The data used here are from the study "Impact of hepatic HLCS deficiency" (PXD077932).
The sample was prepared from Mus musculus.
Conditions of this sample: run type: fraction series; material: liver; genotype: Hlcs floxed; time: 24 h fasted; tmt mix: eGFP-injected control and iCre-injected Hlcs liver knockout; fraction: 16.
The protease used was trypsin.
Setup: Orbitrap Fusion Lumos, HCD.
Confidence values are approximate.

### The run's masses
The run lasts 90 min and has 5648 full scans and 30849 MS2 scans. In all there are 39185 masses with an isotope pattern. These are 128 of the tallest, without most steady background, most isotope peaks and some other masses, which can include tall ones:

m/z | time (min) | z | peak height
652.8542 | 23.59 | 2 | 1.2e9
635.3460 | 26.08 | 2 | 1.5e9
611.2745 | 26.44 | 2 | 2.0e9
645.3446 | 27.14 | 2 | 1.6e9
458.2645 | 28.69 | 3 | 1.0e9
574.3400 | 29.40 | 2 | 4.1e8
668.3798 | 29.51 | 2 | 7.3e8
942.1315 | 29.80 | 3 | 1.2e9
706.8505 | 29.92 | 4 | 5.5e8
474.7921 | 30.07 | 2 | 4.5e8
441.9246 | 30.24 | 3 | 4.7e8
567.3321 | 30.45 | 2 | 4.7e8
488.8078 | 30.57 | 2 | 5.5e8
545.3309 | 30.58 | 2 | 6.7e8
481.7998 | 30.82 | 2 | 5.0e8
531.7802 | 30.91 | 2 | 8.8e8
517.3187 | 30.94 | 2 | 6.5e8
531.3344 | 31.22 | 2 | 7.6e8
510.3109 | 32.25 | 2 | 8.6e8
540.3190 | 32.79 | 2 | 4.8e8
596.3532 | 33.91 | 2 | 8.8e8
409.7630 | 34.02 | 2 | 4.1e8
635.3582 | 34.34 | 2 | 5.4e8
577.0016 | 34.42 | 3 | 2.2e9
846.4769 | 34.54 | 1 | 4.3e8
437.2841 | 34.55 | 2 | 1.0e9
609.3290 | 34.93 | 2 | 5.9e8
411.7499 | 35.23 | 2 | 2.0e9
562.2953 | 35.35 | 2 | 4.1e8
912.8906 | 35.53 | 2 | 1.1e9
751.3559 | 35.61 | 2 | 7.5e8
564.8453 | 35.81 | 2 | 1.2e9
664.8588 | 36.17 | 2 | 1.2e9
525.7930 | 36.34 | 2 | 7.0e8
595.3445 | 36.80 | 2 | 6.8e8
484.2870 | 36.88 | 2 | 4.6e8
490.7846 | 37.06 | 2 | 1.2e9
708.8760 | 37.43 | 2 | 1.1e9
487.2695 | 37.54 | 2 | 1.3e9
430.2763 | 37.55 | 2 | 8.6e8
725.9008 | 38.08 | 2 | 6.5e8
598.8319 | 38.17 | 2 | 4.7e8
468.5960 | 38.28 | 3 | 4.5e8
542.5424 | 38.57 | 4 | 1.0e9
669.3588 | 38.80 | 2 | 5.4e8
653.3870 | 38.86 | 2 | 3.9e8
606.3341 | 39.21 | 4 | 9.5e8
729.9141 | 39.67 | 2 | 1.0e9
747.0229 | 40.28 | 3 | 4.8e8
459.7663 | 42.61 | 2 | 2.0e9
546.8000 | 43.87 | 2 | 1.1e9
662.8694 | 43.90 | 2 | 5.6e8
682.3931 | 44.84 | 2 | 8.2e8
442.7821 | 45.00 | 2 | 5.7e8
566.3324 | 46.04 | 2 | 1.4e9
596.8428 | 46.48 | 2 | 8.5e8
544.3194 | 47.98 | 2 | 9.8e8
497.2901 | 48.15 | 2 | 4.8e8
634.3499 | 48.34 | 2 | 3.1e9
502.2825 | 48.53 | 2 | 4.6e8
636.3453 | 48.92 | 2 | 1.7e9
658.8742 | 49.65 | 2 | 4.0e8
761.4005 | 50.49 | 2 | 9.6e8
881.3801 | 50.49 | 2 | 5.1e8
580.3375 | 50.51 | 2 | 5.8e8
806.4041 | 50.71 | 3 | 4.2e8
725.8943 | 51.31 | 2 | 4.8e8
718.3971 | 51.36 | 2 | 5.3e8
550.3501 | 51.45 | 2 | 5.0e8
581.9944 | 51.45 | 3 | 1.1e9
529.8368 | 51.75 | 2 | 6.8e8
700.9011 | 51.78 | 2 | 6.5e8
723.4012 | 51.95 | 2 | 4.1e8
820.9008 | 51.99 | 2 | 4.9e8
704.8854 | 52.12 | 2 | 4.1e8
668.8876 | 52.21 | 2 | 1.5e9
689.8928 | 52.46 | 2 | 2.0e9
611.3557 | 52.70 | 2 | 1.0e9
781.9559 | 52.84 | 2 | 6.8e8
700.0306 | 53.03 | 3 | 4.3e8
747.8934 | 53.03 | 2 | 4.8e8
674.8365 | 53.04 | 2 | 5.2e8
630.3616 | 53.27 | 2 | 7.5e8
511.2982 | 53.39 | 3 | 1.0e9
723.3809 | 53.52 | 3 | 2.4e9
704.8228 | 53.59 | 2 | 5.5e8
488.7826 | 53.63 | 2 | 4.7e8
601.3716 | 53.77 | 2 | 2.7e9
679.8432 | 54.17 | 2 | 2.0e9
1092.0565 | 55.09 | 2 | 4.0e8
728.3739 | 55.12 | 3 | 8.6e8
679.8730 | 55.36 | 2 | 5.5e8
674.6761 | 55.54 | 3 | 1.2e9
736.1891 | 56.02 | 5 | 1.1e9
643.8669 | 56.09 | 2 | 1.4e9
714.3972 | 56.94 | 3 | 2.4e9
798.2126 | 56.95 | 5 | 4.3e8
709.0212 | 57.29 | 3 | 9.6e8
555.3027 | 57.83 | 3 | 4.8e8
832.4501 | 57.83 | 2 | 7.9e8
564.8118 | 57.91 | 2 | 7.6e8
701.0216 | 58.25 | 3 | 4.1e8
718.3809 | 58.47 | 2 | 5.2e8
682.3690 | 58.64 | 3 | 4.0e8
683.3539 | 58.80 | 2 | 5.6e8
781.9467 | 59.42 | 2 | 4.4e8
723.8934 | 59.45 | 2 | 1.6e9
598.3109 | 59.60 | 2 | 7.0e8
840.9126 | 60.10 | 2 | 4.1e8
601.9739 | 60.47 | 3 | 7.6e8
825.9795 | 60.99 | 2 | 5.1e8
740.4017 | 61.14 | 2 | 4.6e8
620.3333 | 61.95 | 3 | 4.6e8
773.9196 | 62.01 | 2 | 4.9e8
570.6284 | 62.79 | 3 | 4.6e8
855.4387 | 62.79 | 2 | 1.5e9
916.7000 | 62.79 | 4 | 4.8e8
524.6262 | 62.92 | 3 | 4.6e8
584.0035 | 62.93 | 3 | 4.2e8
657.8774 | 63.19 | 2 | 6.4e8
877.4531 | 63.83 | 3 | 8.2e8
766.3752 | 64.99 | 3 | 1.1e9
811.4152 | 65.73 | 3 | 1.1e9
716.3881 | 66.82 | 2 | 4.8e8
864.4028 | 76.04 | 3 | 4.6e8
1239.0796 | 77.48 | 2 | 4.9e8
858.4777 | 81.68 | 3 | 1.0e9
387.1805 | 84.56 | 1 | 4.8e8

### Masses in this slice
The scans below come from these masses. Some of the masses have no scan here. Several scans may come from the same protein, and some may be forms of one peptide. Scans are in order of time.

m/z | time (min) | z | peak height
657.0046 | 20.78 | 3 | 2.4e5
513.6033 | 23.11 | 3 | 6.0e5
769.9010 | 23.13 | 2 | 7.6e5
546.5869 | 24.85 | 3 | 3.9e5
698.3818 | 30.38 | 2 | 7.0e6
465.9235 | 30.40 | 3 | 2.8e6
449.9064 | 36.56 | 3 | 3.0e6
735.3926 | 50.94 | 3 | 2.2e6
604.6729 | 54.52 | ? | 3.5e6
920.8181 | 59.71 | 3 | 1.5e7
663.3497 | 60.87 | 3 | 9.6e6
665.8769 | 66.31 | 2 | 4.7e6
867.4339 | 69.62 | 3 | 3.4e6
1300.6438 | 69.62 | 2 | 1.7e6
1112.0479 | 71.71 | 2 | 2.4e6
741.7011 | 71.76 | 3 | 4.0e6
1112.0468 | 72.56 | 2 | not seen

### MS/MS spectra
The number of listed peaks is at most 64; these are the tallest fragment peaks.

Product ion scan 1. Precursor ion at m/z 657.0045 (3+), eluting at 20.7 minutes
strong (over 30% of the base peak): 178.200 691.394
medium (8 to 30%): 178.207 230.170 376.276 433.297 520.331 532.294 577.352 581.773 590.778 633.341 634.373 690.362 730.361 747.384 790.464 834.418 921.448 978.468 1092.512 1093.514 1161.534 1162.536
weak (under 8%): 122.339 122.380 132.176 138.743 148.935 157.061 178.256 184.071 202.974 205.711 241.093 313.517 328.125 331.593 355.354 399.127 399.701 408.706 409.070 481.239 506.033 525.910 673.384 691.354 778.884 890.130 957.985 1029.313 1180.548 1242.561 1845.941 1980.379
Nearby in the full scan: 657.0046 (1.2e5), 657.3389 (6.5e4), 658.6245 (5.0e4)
First choice: (tmt)-TNSTGGSSGNSVGGGSGK(tmt)
Probability: 0.99
Close rivals: none in contention
Fragment annotation: {"230.17": "tag ion", "376.28": "y1", "433.30": "y2", "520.33": "y3", "532.29": "b3", "577.35": "y4", "633.34": "b4", "634.37": "y5", "673.38": "y6-H2O", "690.36": "b5", "691.39": "y6", "730.36": "b6-NH3", "747.38": "b6", "790.46": "y7", "834.42": "b7", "921.45": "b8", "978.47": "b9", "1092.51": "b10", "1161.53": "b11-H2O"}

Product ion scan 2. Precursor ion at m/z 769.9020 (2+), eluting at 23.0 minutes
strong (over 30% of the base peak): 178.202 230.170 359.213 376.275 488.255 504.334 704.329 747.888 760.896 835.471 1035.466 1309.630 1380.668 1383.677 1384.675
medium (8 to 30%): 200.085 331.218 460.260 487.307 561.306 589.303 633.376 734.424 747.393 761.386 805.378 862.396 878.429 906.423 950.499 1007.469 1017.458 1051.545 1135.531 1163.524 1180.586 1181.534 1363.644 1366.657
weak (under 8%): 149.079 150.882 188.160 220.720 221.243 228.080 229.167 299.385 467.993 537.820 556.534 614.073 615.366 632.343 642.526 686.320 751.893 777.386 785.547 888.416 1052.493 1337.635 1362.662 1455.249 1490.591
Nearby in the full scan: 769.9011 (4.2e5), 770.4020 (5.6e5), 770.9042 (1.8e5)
First choice: (tmt)-EETDTTEQK(tmt)
Probability: 0.99
Close rivals: none in contention
Fragment annotation: {"230.17": "tag ion", "331.22": "a1", "359.21": "b1", "376.28": "y1", "460.26": "a2", "487.31": "y2-NH3", "488.26": "b2", "504.33": "y2", "561.31": "a3", "589.30": "b3", "615.37": "y3-H2O", "633.38": "y3", "686.32": "b4-H2O", "704.33": "b4", "734.42": "y4", "760.90": "precursor-H2O++", "761.39": "precursor-NH3++", "777.39": "a5", "805.38": "b5", "835.47": "y5", "878.43": "a6", "888.42": "b6-H2O", "906.42": "b6", "950.50": "y6", "1007.47": "a7", "1017.46": "b7-H2O", "1035.47": "b7", "1051.55": "y7", "1135.53": "a8", "1163.52": "b8", "1180.59": "y8"}

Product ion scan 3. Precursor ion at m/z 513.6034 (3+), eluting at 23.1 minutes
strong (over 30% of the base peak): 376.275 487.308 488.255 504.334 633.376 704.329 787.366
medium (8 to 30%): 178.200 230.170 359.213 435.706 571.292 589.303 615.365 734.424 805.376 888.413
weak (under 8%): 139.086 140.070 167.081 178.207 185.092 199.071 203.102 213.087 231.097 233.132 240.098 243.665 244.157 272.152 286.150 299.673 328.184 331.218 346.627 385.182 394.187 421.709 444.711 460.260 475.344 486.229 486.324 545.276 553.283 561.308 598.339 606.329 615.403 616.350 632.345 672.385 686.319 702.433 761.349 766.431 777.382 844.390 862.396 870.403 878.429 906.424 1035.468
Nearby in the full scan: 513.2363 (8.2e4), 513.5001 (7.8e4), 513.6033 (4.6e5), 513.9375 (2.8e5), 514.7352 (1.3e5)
Same neutral mass as scan 2, in a different charge state and at about the same time. The peaks in common include scan 2's b4, b5, b6, b7, y1, y2, y3 and y4.
First choice: (tmt)-EETDTTEQK(tmt)
Probability: 0.99
Close rivals: none in contention
Fragment annotation: {"185.09": "int(TT-H2O)", "203.10": "int(TT)", "213.09": "int(ET-H2O)", "230.17": "tag ion", "231.10": "int(ET)", "244.16": "y2-NH3++", "331.22": "a1", "359.21": "b1", "376.28": "y1", "460.26": "a2", "486.32": "y2-H2O", "487.31": "y2-NH3", "488.26": "b2", "504.33": "y2", "561.31": "a3", "571.29": "b3-H2O", "589.30": "b3", "615.37": "y3-H2O", "616.35": "y3-NH3", "633.38": "y3", "686.32": "b4-H2O", "704.33": "b4", "734.42": "y4", "777.38": "a5", "787.37": "b5-H2O", "805.38": "b5", "878.43": "a6", "888.41": "b6-H2O", "906.42": "b6", "1035.47": "b7"}

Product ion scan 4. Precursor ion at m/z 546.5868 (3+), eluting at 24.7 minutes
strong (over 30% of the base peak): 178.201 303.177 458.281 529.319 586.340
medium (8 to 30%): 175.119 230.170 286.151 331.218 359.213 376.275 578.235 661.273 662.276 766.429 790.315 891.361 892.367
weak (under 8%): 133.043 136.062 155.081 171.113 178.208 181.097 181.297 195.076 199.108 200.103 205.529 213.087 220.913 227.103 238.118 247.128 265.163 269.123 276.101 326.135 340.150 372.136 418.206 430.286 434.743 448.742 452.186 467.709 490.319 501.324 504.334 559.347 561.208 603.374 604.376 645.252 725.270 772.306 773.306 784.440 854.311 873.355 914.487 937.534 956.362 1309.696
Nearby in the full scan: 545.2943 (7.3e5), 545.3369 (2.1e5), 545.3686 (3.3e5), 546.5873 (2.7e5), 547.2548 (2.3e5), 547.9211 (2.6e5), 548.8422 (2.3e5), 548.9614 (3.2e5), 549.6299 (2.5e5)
First choice: (tmt)-EVAGPTEM(ox)C(cam)DQR
Probability: 0.99
Close rivals: none in contention
Fragment annotation: {"133.04": "Imm-C(cam)", "155.08": "int(GP)", "171.11": "int(VA)", "175.12": "y1", "181.10": "int(PT-H2O)", "199.11": "int(PT)", "230.17": "tag ion", "286.15": "y2-NH3", "303.18": "y2", "331.22": "a1", "359.21": "b1", "418.21": "y3", "430.29": "a2", "458.28": "b2", "501.32": "a3", "529.32": "b3", "561.21": "y4-NH3", "578.24": "y4", "586.34": "b4", "661.27": "y5-CH4SO", "725.27": "y5", "766.43": "b6-H2O", "784.44": "b6", "790.32": "y6-CH4SO", "854.31": "y6", "891.36": "y7-CH4SO"}

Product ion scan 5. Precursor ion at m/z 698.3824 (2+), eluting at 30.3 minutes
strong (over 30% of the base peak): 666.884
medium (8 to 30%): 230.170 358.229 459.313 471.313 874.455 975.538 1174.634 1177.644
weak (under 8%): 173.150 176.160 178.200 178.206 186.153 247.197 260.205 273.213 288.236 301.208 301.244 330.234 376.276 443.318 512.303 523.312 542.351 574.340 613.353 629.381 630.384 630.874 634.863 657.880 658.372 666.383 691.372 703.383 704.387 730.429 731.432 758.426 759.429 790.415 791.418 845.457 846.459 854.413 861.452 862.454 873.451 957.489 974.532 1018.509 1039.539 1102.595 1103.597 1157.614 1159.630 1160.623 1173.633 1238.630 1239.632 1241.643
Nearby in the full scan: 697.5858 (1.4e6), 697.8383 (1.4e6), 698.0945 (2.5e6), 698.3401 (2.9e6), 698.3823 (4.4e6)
First choice: (tmt)-QLASEDM(ox)K(tmt)
Probability: 0.99
Close rivals: none in contention
Fragment annotation: {"230.17": "tag ion", "330.23": "a1", "358.23": "b1", "376.28": "y1", "443.32": "a2", "459.31": "y2-CH4SO", "471.31": "b2", "523.31": "y2", "542.35": "b3", "574.34": "y3-CH4SO", "629.38": "b4", "666.38": "precursor-CH4SO++", "703.38": "y4-CH4SO", "730.43": "a5", "758.43": "b5", "790.42": "y5-CH4SO", "845.46": "a6", "854.41": "y5", "861.45": "y6-CH4SO", "873.45": "b6", "974.53": "y7-CH4SO"}

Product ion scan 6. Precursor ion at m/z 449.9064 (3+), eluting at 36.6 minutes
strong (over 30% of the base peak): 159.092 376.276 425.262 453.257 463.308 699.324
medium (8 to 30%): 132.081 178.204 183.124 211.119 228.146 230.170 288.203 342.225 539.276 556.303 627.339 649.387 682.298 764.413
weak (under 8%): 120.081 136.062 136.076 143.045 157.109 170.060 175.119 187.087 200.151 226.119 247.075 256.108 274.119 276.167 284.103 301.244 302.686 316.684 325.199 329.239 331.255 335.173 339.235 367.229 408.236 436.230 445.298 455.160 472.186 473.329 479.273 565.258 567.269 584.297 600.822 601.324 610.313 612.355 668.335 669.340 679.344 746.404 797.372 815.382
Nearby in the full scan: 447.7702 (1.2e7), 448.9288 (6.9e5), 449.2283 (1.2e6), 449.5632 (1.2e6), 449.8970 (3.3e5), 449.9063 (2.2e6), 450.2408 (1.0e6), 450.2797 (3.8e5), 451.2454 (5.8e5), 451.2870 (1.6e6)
First choice: RAPQMDWSK(tmt)
Probability: 0.99
Close rivals: none in contention
Fragment annotation: {"159.09": "Imm-W", "200.15": "a2", "211.12": "b2-NH3", "226.12": "int(PQ)", "228.15": "b2", "230.17": "tag ion", "247.08": "int(MD)", "256.11": "int(WS-H2O)", "274.12": "int(WS)", "316.68": "y3-NH3++", "325.20": "b3", "376.28": "y1", "425.26": "a4", "436.23": "b4-NH3", "445.30": "y2-H2O", "453.26": "b4", "463.31": "y2", "472.19": "int(PQMD)", "556.30": "a5", "567.27": "b5-NH3", "584.30": "b5", "649.39": "y3", "682.30": "b6-NH3", "699.32": "b6", "746.40": "y4-H2O", "764.41": "y4"}

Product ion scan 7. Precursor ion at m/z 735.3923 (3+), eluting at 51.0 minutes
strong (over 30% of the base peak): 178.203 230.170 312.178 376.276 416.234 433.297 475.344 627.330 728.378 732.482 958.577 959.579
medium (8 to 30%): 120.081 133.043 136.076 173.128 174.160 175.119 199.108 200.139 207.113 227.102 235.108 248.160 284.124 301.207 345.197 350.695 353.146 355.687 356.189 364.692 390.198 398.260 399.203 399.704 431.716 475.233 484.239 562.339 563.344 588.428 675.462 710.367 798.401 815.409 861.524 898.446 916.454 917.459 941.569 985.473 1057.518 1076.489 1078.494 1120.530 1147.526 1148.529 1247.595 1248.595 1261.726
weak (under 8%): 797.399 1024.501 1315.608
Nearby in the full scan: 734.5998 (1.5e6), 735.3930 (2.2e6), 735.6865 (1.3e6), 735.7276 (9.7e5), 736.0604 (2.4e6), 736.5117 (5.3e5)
First choice: (tmt)-DAPNTSTC(cam)AVPEGSLVK(tmt)
Probability: 0.99
Close rivals: none in contention
Fragment annotation: {"133.04": "Imm-C(cam)", "230.17": "tag ion", "284.12": "int(PEG)", "345.20": "b1", "376.28": "y1", "416.23": "b2", "475.34": "y2", "484.24": "int(PEGSL)", "588.43": "y3", "627.33": "b4", "675.46": "y4", "710.37": "b5-H2O", "728.38": "b5", "732.48": "y5", "797.40": "b6-H2O", "815.41": "b6", "861.52": "y6", "898.45": "b7-H2O", "916.45": "b7", "958.58": "y7", "959.58": "y7 M+1", "1076.49": "b8", "1147.53": "b9"}

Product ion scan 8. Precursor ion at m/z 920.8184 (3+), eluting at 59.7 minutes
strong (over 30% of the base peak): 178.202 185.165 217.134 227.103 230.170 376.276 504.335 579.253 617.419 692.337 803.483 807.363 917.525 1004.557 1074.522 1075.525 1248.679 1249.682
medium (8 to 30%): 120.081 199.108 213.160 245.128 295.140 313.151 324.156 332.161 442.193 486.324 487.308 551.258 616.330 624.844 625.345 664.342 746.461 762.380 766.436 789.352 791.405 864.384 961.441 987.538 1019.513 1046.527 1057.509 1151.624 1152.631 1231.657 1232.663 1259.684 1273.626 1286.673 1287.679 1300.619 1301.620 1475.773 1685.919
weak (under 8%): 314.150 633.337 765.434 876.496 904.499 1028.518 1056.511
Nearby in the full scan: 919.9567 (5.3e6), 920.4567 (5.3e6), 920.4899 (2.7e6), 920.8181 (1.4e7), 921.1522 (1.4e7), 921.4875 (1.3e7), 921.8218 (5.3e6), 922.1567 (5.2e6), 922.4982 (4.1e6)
First choice: VIPSQEHLDGPLPEPFSNGEIQK(tmt)
Probability: 0.99
Close rivals: none in contention
Fragment annotation: {"120.08": "Imm-F", "185.17": "a2", "199.11": "int(PE-CO)", "213.16": "b2", "217.13": "int(PF-CO)", "227.10": "int(PE)", "230.17": "tag ion", "245.13": "int(PF)", "295.14": "int(PSQ-H2O)", "313.15": "int(PSQ)", "314.15": "int(PFS-H2O)", "324.16": "int(PEP)", "332.16": "int(PFS)", "376.28": "y1", "442.19": "int(PSQE)", "486.32": "y2-H2O", "487.31": "y2-NH3", "504.34": "y2", "579.25": "int(PSQEH)", "616.33": "y9-NH3++", "617.42": "y3", "624.84": "y9++", "625.35": "y9++ M+1", "692.34": "int(PSQEHL)", "746.46": "y4", "791.41": "b7", "803.48": "y5", "917.53": "y6", "987.54": "y7-NH3", "1004.56": "y7", "1019.51": "b9", "1151.62": "y8", "1152.63": "y8 M+1", "1231.66": "y9-NH3", "1248.68": "y9", "1249.68": "y9 M+1", "1286.67": "b12", "1287.68": "b12 M+1"}

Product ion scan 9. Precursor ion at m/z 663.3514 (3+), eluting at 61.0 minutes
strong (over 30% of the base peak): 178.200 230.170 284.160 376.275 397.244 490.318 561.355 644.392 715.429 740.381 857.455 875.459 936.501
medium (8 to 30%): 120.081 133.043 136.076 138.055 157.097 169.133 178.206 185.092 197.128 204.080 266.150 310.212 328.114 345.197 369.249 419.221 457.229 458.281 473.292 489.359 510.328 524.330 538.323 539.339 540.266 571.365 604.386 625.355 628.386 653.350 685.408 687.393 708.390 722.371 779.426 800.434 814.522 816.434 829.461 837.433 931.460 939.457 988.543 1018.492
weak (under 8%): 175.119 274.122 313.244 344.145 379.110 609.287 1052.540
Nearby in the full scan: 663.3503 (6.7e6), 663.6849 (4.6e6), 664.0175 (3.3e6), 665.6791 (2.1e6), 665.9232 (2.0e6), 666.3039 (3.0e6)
First choice: SPVLLDDPVLC(cam)AM(ox)ANK(tmt)
Probability: 0.99
Close rivals: none in contention
Fragment annotation: {"133.04": "Imm-C(cam)", "157.10": "a2", "169.13": "int(PV-CO)", "185.09": "b2", "197.13": "int(PV)", "230.17": "tag ion", "266.15": "b3-H2O", "274.12": "int(LC(cam))", "284.16": "b3", "310.21": "int(PVL)", "328.11": "int(DDP)", "344.15": "int(LDD)", "369.25": "a4", "376.28": "y1", "379.11": "int(C(cam)AM(ox))", "397.24": "b4", "457.23": "int(LLDD)", "473.29": "y2-NH3", "490.32": "y2", "510.33": "b5", "538.32": "int(PVLLD)", "561.36": "y3", "625.36": "b6", "644.39": "y4-CH4SO", "653.35": "int(PVLLDD)", "708.39": "y4", "715.43": "y5-CH4SO", "722.37": "b7-H2O", "740.38": "b7", "779.43": "y5", "837.43": "b8", "875.46": "y6-CH4SO", "936.50": "b9", "939.46": "y6", "988.54": "y7-CH4SO", "1052.54": "y7"}

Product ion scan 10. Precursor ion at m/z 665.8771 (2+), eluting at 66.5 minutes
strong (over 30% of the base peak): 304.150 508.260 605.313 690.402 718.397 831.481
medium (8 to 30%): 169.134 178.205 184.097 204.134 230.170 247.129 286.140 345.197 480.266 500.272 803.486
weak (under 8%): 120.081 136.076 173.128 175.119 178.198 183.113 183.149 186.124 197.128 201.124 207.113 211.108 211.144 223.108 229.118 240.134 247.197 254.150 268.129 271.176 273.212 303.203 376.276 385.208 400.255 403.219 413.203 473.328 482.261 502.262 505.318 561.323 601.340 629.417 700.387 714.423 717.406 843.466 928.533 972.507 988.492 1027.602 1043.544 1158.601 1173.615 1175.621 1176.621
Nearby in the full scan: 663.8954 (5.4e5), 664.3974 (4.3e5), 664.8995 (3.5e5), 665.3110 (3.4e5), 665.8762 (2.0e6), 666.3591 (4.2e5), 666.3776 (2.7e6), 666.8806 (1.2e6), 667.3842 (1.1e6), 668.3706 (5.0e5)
First choice: (tmt)-IEELEEALR
Probability: 0.90
Close rivals: none in contention
Fragment annotation: {"175.12": "y1", "230.17": "tag ion", "271.18": "y2-NH3", "601.34": "b3", "714.42": "b4", "843.47": "b5", "972.51": "b6", "988.49": "y8", "1043.54": "b7"}

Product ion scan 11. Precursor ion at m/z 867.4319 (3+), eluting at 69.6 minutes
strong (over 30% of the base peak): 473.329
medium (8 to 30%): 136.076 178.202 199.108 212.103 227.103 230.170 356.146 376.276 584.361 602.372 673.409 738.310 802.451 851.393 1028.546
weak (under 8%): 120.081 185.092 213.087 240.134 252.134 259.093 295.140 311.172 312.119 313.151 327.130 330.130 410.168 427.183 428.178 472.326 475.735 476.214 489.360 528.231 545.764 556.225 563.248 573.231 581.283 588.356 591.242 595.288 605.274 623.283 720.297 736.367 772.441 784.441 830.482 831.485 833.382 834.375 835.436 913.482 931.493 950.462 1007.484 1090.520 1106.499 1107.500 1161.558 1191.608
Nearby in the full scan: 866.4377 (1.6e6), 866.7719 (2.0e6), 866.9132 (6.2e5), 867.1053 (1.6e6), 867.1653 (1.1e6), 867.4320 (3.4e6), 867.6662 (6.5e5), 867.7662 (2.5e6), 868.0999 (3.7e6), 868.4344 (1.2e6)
First choice: DPNTYFIVGTAMVYPEEAEPK(tmt)
Probability: 0.99
Close rivals: none in contention
Fragment annotation: {"120.08": "Imm-F", "136.08": "Imm-Y", "185.09": "a2", "199.11": "int(PE-CO)", "212.10": "int(PN)", "213.09": "b2", "227.10": "int(PE)", "230.17": "tag ion", "259.09": "int(EE)", "295.14": "int(PNT-H2O)", "312.12": "int(EEA-H2O)", "313.15": "int(PNT)", "327.13": "b3", "330.13": "int(EEA)", "356.15": "int(PEE)", "376.28": "y1", "410.17": "b4-H2O", "427.18": "int(PEEA)", "428.18": "b4", "473.33": "y2", "476.21": "int(PNTY)", "556.23": "int(PEEAE)", "563.25": "a5", "573.23": "b5-H2O", "584.36": "y3-H2O", "591.24": "b5", "602.37": "y3", "623.28": "int(PNTYF)", "673.41": "y4", "720.30": "b6-H2O", "736.37": "int(PNTYFI)", "738.31": "b6", "784.44": "y5-H2O", "802.45": "y5", "833.38": "b7-H2O", "834.38": "b7-NH3", "851.39": "b7", "913.48": "y6-H2O", "931.49": "y6", "950.46": "b8", "1007.48": "b9", "1028.55": "y7", "1090.52": "b10-H2O", "1161.56": "b11-H2O", "1191.61": "y8"}

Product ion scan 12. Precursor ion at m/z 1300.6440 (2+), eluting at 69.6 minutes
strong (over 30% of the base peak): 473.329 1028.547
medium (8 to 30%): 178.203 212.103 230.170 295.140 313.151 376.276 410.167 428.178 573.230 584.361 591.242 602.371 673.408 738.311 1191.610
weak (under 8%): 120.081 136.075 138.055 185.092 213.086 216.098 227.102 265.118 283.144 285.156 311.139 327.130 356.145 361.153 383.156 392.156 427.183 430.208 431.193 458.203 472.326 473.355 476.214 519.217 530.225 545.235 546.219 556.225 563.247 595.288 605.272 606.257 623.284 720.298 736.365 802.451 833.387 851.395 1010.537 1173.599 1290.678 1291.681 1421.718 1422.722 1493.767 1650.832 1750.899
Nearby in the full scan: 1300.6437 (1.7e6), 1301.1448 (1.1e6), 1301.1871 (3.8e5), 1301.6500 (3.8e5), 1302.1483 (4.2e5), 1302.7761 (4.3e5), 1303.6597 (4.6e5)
Same neutral mass as scan 11, at another charge and at about the same time. Recurring here: that scan's b7, y1, y2, y3, y4, y5, y7 and y8.
First choice: DPNTYFIVGTAMVYPEEAEPK(tmt)
Probability: 0.99
Close rivals: none in contention
Fragment annotation: {"120.08": "Imm-F", "136.08": "Imm-Y", "185.09": "a2", "212.10": "int(PN)", "213.09": "b2", "216.10": "int(NT)", "227.10": "int(PE)", "230.17": "tag ion", "265.12": "int(TY)", "283.14": "int(YF-CO)", "295.14": "int(PNT-H2O)", "311.14": "int(YF)", "313.15": "int(PNT)", "327.13": "b3", "356.15": "int(PEE)", "361.15": "int(GTAM)", "376.28": "y1", "410.17": "b4-H2O", "427.18": "int(PEEA)", "428.18": "b4", "473.33": "y2", "476.21": "int(PNTY)", "556.23": "int(PEEAE)", "563.25": "a5", "573.23": "b5-H2O", "584.36": "y3-H2O", "591.24": "b5", "602.37": "y3", "623.28": "int(PNTYF)", "673.41": "y4", "720.30": "b6-H2O", "736.37": "int(PNTYFI)", "738.31": "b6", "802.45": "y5", "833.39": "b7-H2O", "851.40": "b7", "1010.54": "y7-H2O", "1028.55": "y7", "1173.60": "y8-H2O", "1191.61": "y8", "1290.68": "y9", "1291.68": "y9 M+1", "1421.72": "y10", "1650.83": "y13"}

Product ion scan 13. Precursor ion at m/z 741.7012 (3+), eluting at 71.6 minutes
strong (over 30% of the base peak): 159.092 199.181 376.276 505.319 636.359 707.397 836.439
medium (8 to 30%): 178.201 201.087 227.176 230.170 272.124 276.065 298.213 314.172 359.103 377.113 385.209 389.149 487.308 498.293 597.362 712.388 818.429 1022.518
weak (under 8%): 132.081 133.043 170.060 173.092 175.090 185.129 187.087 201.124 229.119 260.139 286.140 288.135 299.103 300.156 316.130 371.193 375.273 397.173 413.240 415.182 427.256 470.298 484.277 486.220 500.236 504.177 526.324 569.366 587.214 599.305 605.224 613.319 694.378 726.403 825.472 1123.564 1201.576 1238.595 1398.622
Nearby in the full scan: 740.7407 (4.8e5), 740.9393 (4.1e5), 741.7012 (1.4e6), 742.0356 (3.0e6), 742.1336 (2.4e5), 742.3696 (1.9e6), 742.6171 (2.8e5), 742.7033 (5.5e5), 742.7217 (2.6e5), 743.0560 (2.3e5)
First choice: LLAEAVDLC(cam)DTWEAMEK(tmt)
Probability: 0.99
Close rivals: none in contention
Fragment annotation: {"133.04": "Imm-C(cam)", "159.09": "Imm-W", "173.09": "int(AE-CO)", "185.13": "int(LA)", "199.18": "a2", "201.09": "int(AE)", "201.12": "int(DL-CO)", "227.18": "b2", "229.12": "int(DL)", "230.17": "tag ion", "260.14": "int(TW-CO)", "272.12": "int(AEA)", "276.07": "int(C(cam)D)", "286.14": "int(AVD)", "288.14": "int(TW)", "298.21": "b3", "300.16": "int(EAV)", "314.17": "int(LAE)", "316.13": "int(WE)", "359.10": "int(C(cam)DT-H2O)", "371.19": "int(AEAV)", "376.28": "y1", "377.11": "int(C(cam)DT)", "385.21": "int(LAEA)", "389.15": "int(DLC(cam))", "415.18": "int(EAVD)", "427.26": "b4", "470.30": "a5", "487.31": "y2-H2O", "498.29": "b5", "504.18": "int(DLC(cam)D)", "505.32": "y2", "569.37": "a6", "597.36": "b6", "636.36": "y3", "694.38": "b7-H2O", "707.40": "y4", "712.39": "b7", "818.43": "y5-H2O", "825.47": "b8", "836.44": "y5", "1022.52": "y6", "1123.56": "y7", "1201.58": "b11", "1238.60": "y8", "1398.62": "y9"}

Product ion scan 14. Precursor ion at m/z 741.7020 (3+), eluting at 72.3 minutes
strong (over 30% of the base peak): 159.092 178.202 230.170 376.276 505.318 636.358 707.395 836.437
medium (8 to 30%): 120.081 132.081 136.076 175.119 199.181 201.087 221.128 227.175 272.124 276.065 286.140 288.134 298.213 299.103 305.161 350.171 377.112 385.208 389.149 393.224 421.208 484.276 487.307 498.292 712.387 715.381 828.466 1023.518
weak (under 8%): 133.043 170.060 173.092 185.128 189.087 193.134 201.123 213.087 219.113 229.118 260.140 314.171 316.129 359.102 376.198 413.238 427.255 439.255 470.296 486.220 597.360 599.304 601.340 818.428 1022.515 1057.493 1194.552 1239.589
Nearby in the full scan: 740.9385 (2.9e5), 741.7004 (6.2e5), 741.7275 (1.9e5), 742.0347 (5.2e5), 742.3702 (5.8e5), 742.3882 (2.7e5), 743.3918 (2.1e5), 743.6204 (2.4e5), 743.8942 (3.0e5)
The same precursor as scan 13. Shared peaks include that scan's b6, b7, y1, y2, y3, y4, y5 and y6.
First choice: LLAEAVDLC(cam)DTWEAMEK(tmt)
Probability: 0.99
Close rivals: none in contention
Fragment annotation: {"133.04": "Imm-C(cam)", "159.09": "Imm-W", "173.09": "int(AE-CO)", "185.13": "int(LA)", "199.18": "a2", "201.09": "int(AE)", "201.12": "int(DL-CO)", "227.18": "b2", "229.12": "int(DL)", "230.17": "tag ion", "260.14": "int(TW-CO)", "272.12": "int(AEA)", "276.07": "int(C(cam)D)", "286.14": "int(AVD)", "288.13": "int(TW)", "298.21": "b3", "314.17": "int(LAE)", "316.13": "int(WE)", "359.10": "int(C(cam)DT-H2O)", "376.28": "y1", "377.11": "int(C(cam)DT)", "385.21": "int(LAEA)", "389.15": "int(DLC(cam))", "427.26": "b4", "470.30": "a5", "487.31": "y2-H2O", "498.29": "b5", "505.32": "y2", "597.36": "b6", "636.36": "y3", "707.40": "y4", "712.39": "b7", "818.43": "y5-H2O", "836.44": "y5", "1022.52": "y6"}

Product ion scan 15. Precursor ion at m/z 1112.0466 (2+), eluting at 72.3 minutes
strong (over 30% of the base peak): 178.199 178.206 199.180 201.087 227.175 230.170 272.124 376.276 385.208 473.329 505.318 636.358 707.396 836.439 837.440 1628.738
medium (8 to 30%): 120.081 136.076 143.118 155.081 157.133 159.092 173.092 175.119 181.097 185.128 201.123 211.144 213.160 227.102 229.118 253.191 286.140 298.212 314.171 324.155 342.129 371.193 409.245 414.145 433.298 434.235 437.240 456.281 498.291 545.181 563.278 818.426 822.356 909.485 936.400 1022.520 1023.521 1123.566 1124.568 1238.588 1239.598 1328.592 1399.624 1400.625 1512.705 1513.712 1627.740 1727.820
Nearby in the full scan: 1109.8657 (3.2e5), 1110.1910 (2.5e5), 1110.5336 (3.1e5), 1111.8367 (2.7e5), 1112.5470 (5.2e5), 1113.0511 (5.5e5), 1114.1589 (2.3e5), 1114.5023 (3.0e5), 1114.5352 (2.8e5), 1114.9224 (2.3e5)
The same neutral mass as scan 13, at another charge. Recurring here: scan 13's y1, y2, y3, y4, y5, y6, y7 and y8.
First choice: LLAEAVDLC(cam)DTWEAMEK(tmt)
Probability: 0.99
Close rivals: none in contention
Fragment annotation: {"159.09": "Imm-W", "199.18": "a2", "227.18": "b2", "230.17": "tag ion", "272.12": "int(AEA)", "286.14": "int(AVD)", "298.21": "b3", "314.17": "int(LAE)", "371.19": "int(AEAV)", "376.28": "y1", "385.21": "int(LAEA)", "409.25": "b4-H2O", "498.29": "b5", "505.32": "y2", "636.36": "y3", "707.40": "y4", "818.43": "y5-H2O", "836.44": "y5", "837.44": "y5 M+1", "1022.52": "y6", "1123.57": "y7", "1124.57": "y7 M+1", "1238.59": "y8", "1239.60": "y8 M+1"}

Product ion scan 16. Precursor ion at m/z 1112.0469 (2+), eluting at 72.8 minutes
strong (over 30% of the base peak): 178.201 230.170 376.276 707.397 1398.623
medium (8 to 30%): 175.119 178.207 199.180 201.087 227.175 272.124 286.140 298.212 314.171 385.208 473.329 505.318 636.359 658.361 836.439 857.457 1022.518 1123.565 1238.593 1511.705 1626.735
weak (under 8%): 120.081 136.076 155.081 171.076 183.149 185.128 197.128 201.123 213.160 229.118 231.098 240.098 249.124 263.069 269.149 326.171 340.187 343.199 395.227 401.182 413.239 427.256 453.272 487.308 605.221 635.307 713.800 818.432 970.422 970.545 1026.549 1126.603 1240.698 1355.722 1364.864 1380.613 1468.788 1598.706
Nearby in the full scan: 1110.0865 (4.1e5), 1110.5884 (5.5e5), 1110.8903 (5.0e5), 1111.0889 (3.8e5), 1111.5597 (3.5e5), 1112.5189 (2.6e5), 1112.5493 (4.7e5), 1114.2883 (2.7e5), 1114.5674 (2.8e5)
The same precursor as scan 15 and at about the same time. Shared peaks include that scan's y1, y2, y3, y4, y5, y6, y7 and y8.
First choice: LLAEAVDLC(cam)DTWEAMEK(tmt)
Probability: 0.99
Close rivals: none in contention
Fragment annotation: {"185.13": "int(LA)", "199.18": "a2", "201.09": "int(AE)", "201.12": "int(DL-CO)", "227.18": "b2", "229.12": "int(DL)", "230.17": "tag ion", "272.12": "int(AEA)", "286.14": "int(AVD)", "298.21": "b3", "314.17": "int(LAE)", "376.28": "y1", "385.21": "int(LAEA)", "427.26": "b4", "487.31": "y2-H2O", "505.32": "y2", "636.36": "y3", "707.40": "y4", "818.43": "y5-H2O", "836.44": "y5", "1022.52": "y6", "1123.57": "y7", "1238.59": "y8", "1380.61": "y9-H2O", "1398.62": "y9", "1511.71": "y10", "1626.74": "y11"}

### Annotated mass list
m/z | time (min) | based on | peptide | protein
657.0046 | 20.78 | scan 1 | (tmt)-TNSTGGSSGNSVGGGSGK(tmt) | Erc1
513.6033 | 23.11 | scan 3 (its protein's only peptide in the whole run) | (tmt)-EETDTTEQK(tmt) | Crebbp (rests on one peptide)
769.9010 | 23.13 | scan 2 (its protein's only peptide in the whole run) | (tmt)-EETDTTEQK(tmt) | Crebbp (rests on one peptide)
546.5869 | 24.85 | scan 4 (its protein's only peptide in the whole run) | (tmt)-EVAGPTEM(ox)C(cam)DQR | Utrn (rests on one peptide)
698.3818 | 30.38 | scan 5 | (tmt)-QLASEDM(ox)K(tmt) | Akr1c14
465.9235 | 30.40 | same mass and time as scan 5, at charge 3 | (tmt)-QLASEDM(ox)K(tmt) | Akr1c14
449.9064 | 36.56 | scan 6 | RAPQMDWSK(tmt) | Nherf1
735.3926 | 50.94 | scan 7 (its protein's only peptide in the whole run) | (tmt)-DAPNTSTC(cam)AVPEGSLVK(tmt) | Gprin3 (rests on one peptide)
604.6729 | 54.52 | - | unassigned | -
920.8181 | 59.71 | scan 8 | VIPSQEHLDGPLPEPFSNGEIQK(tmt) | Nherf1
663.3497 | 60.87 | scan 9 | SPVLLDDPVLC(cam)AM(ox)ANK(tmt) | Akr1c14
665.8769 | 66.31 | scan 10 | (tmt)-IEELEEALR | Erc1
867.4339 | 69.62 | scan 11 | DPNTYFIVGTAMVYPEEAEPK(tmt) | Ddb1
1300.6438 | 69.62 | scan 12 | DPNTYFIVGTAMVYPEEAEPK(tmt) | Ddb1
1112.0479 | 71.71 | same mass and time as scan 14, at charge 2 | LLAEAVDLC(cam)DTWEAMEK(tmt) | Akr1c14
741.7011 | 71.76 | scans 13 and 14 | LLAEAVDLC(cam)DTWEAMEK(tmt) | Akr1c14
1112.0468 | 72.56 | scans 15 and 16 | LLAEAVDLC(cam)DTWEAMEK(tmt) | Akr1c14

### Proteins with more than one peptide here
- Scans 1 and 10: 2 peptides of ELKS/Rab6-interacting/CAST family member 1 (Erc1, Q99MI1). These scans cover residues 35-52 and 843-851 of its 1120 residues.
- Scans 5, 9, 13, 14, 15 and 16: 3 peptides of 3-alpha-hydroxysteroid dehydrogenase type 1 (Akr1c14, Q91WT7). These scans cover residues 137-153, 232-247 and 287-294 of its 323 residues.
- Scans 6 and 8: 2 peptides of Na(+)/H(+) exchange regulatory cofactor NHE-RF1 (Nherf1, P70441). These scans cover residues 239-261 and 339-347 of its 355 residues.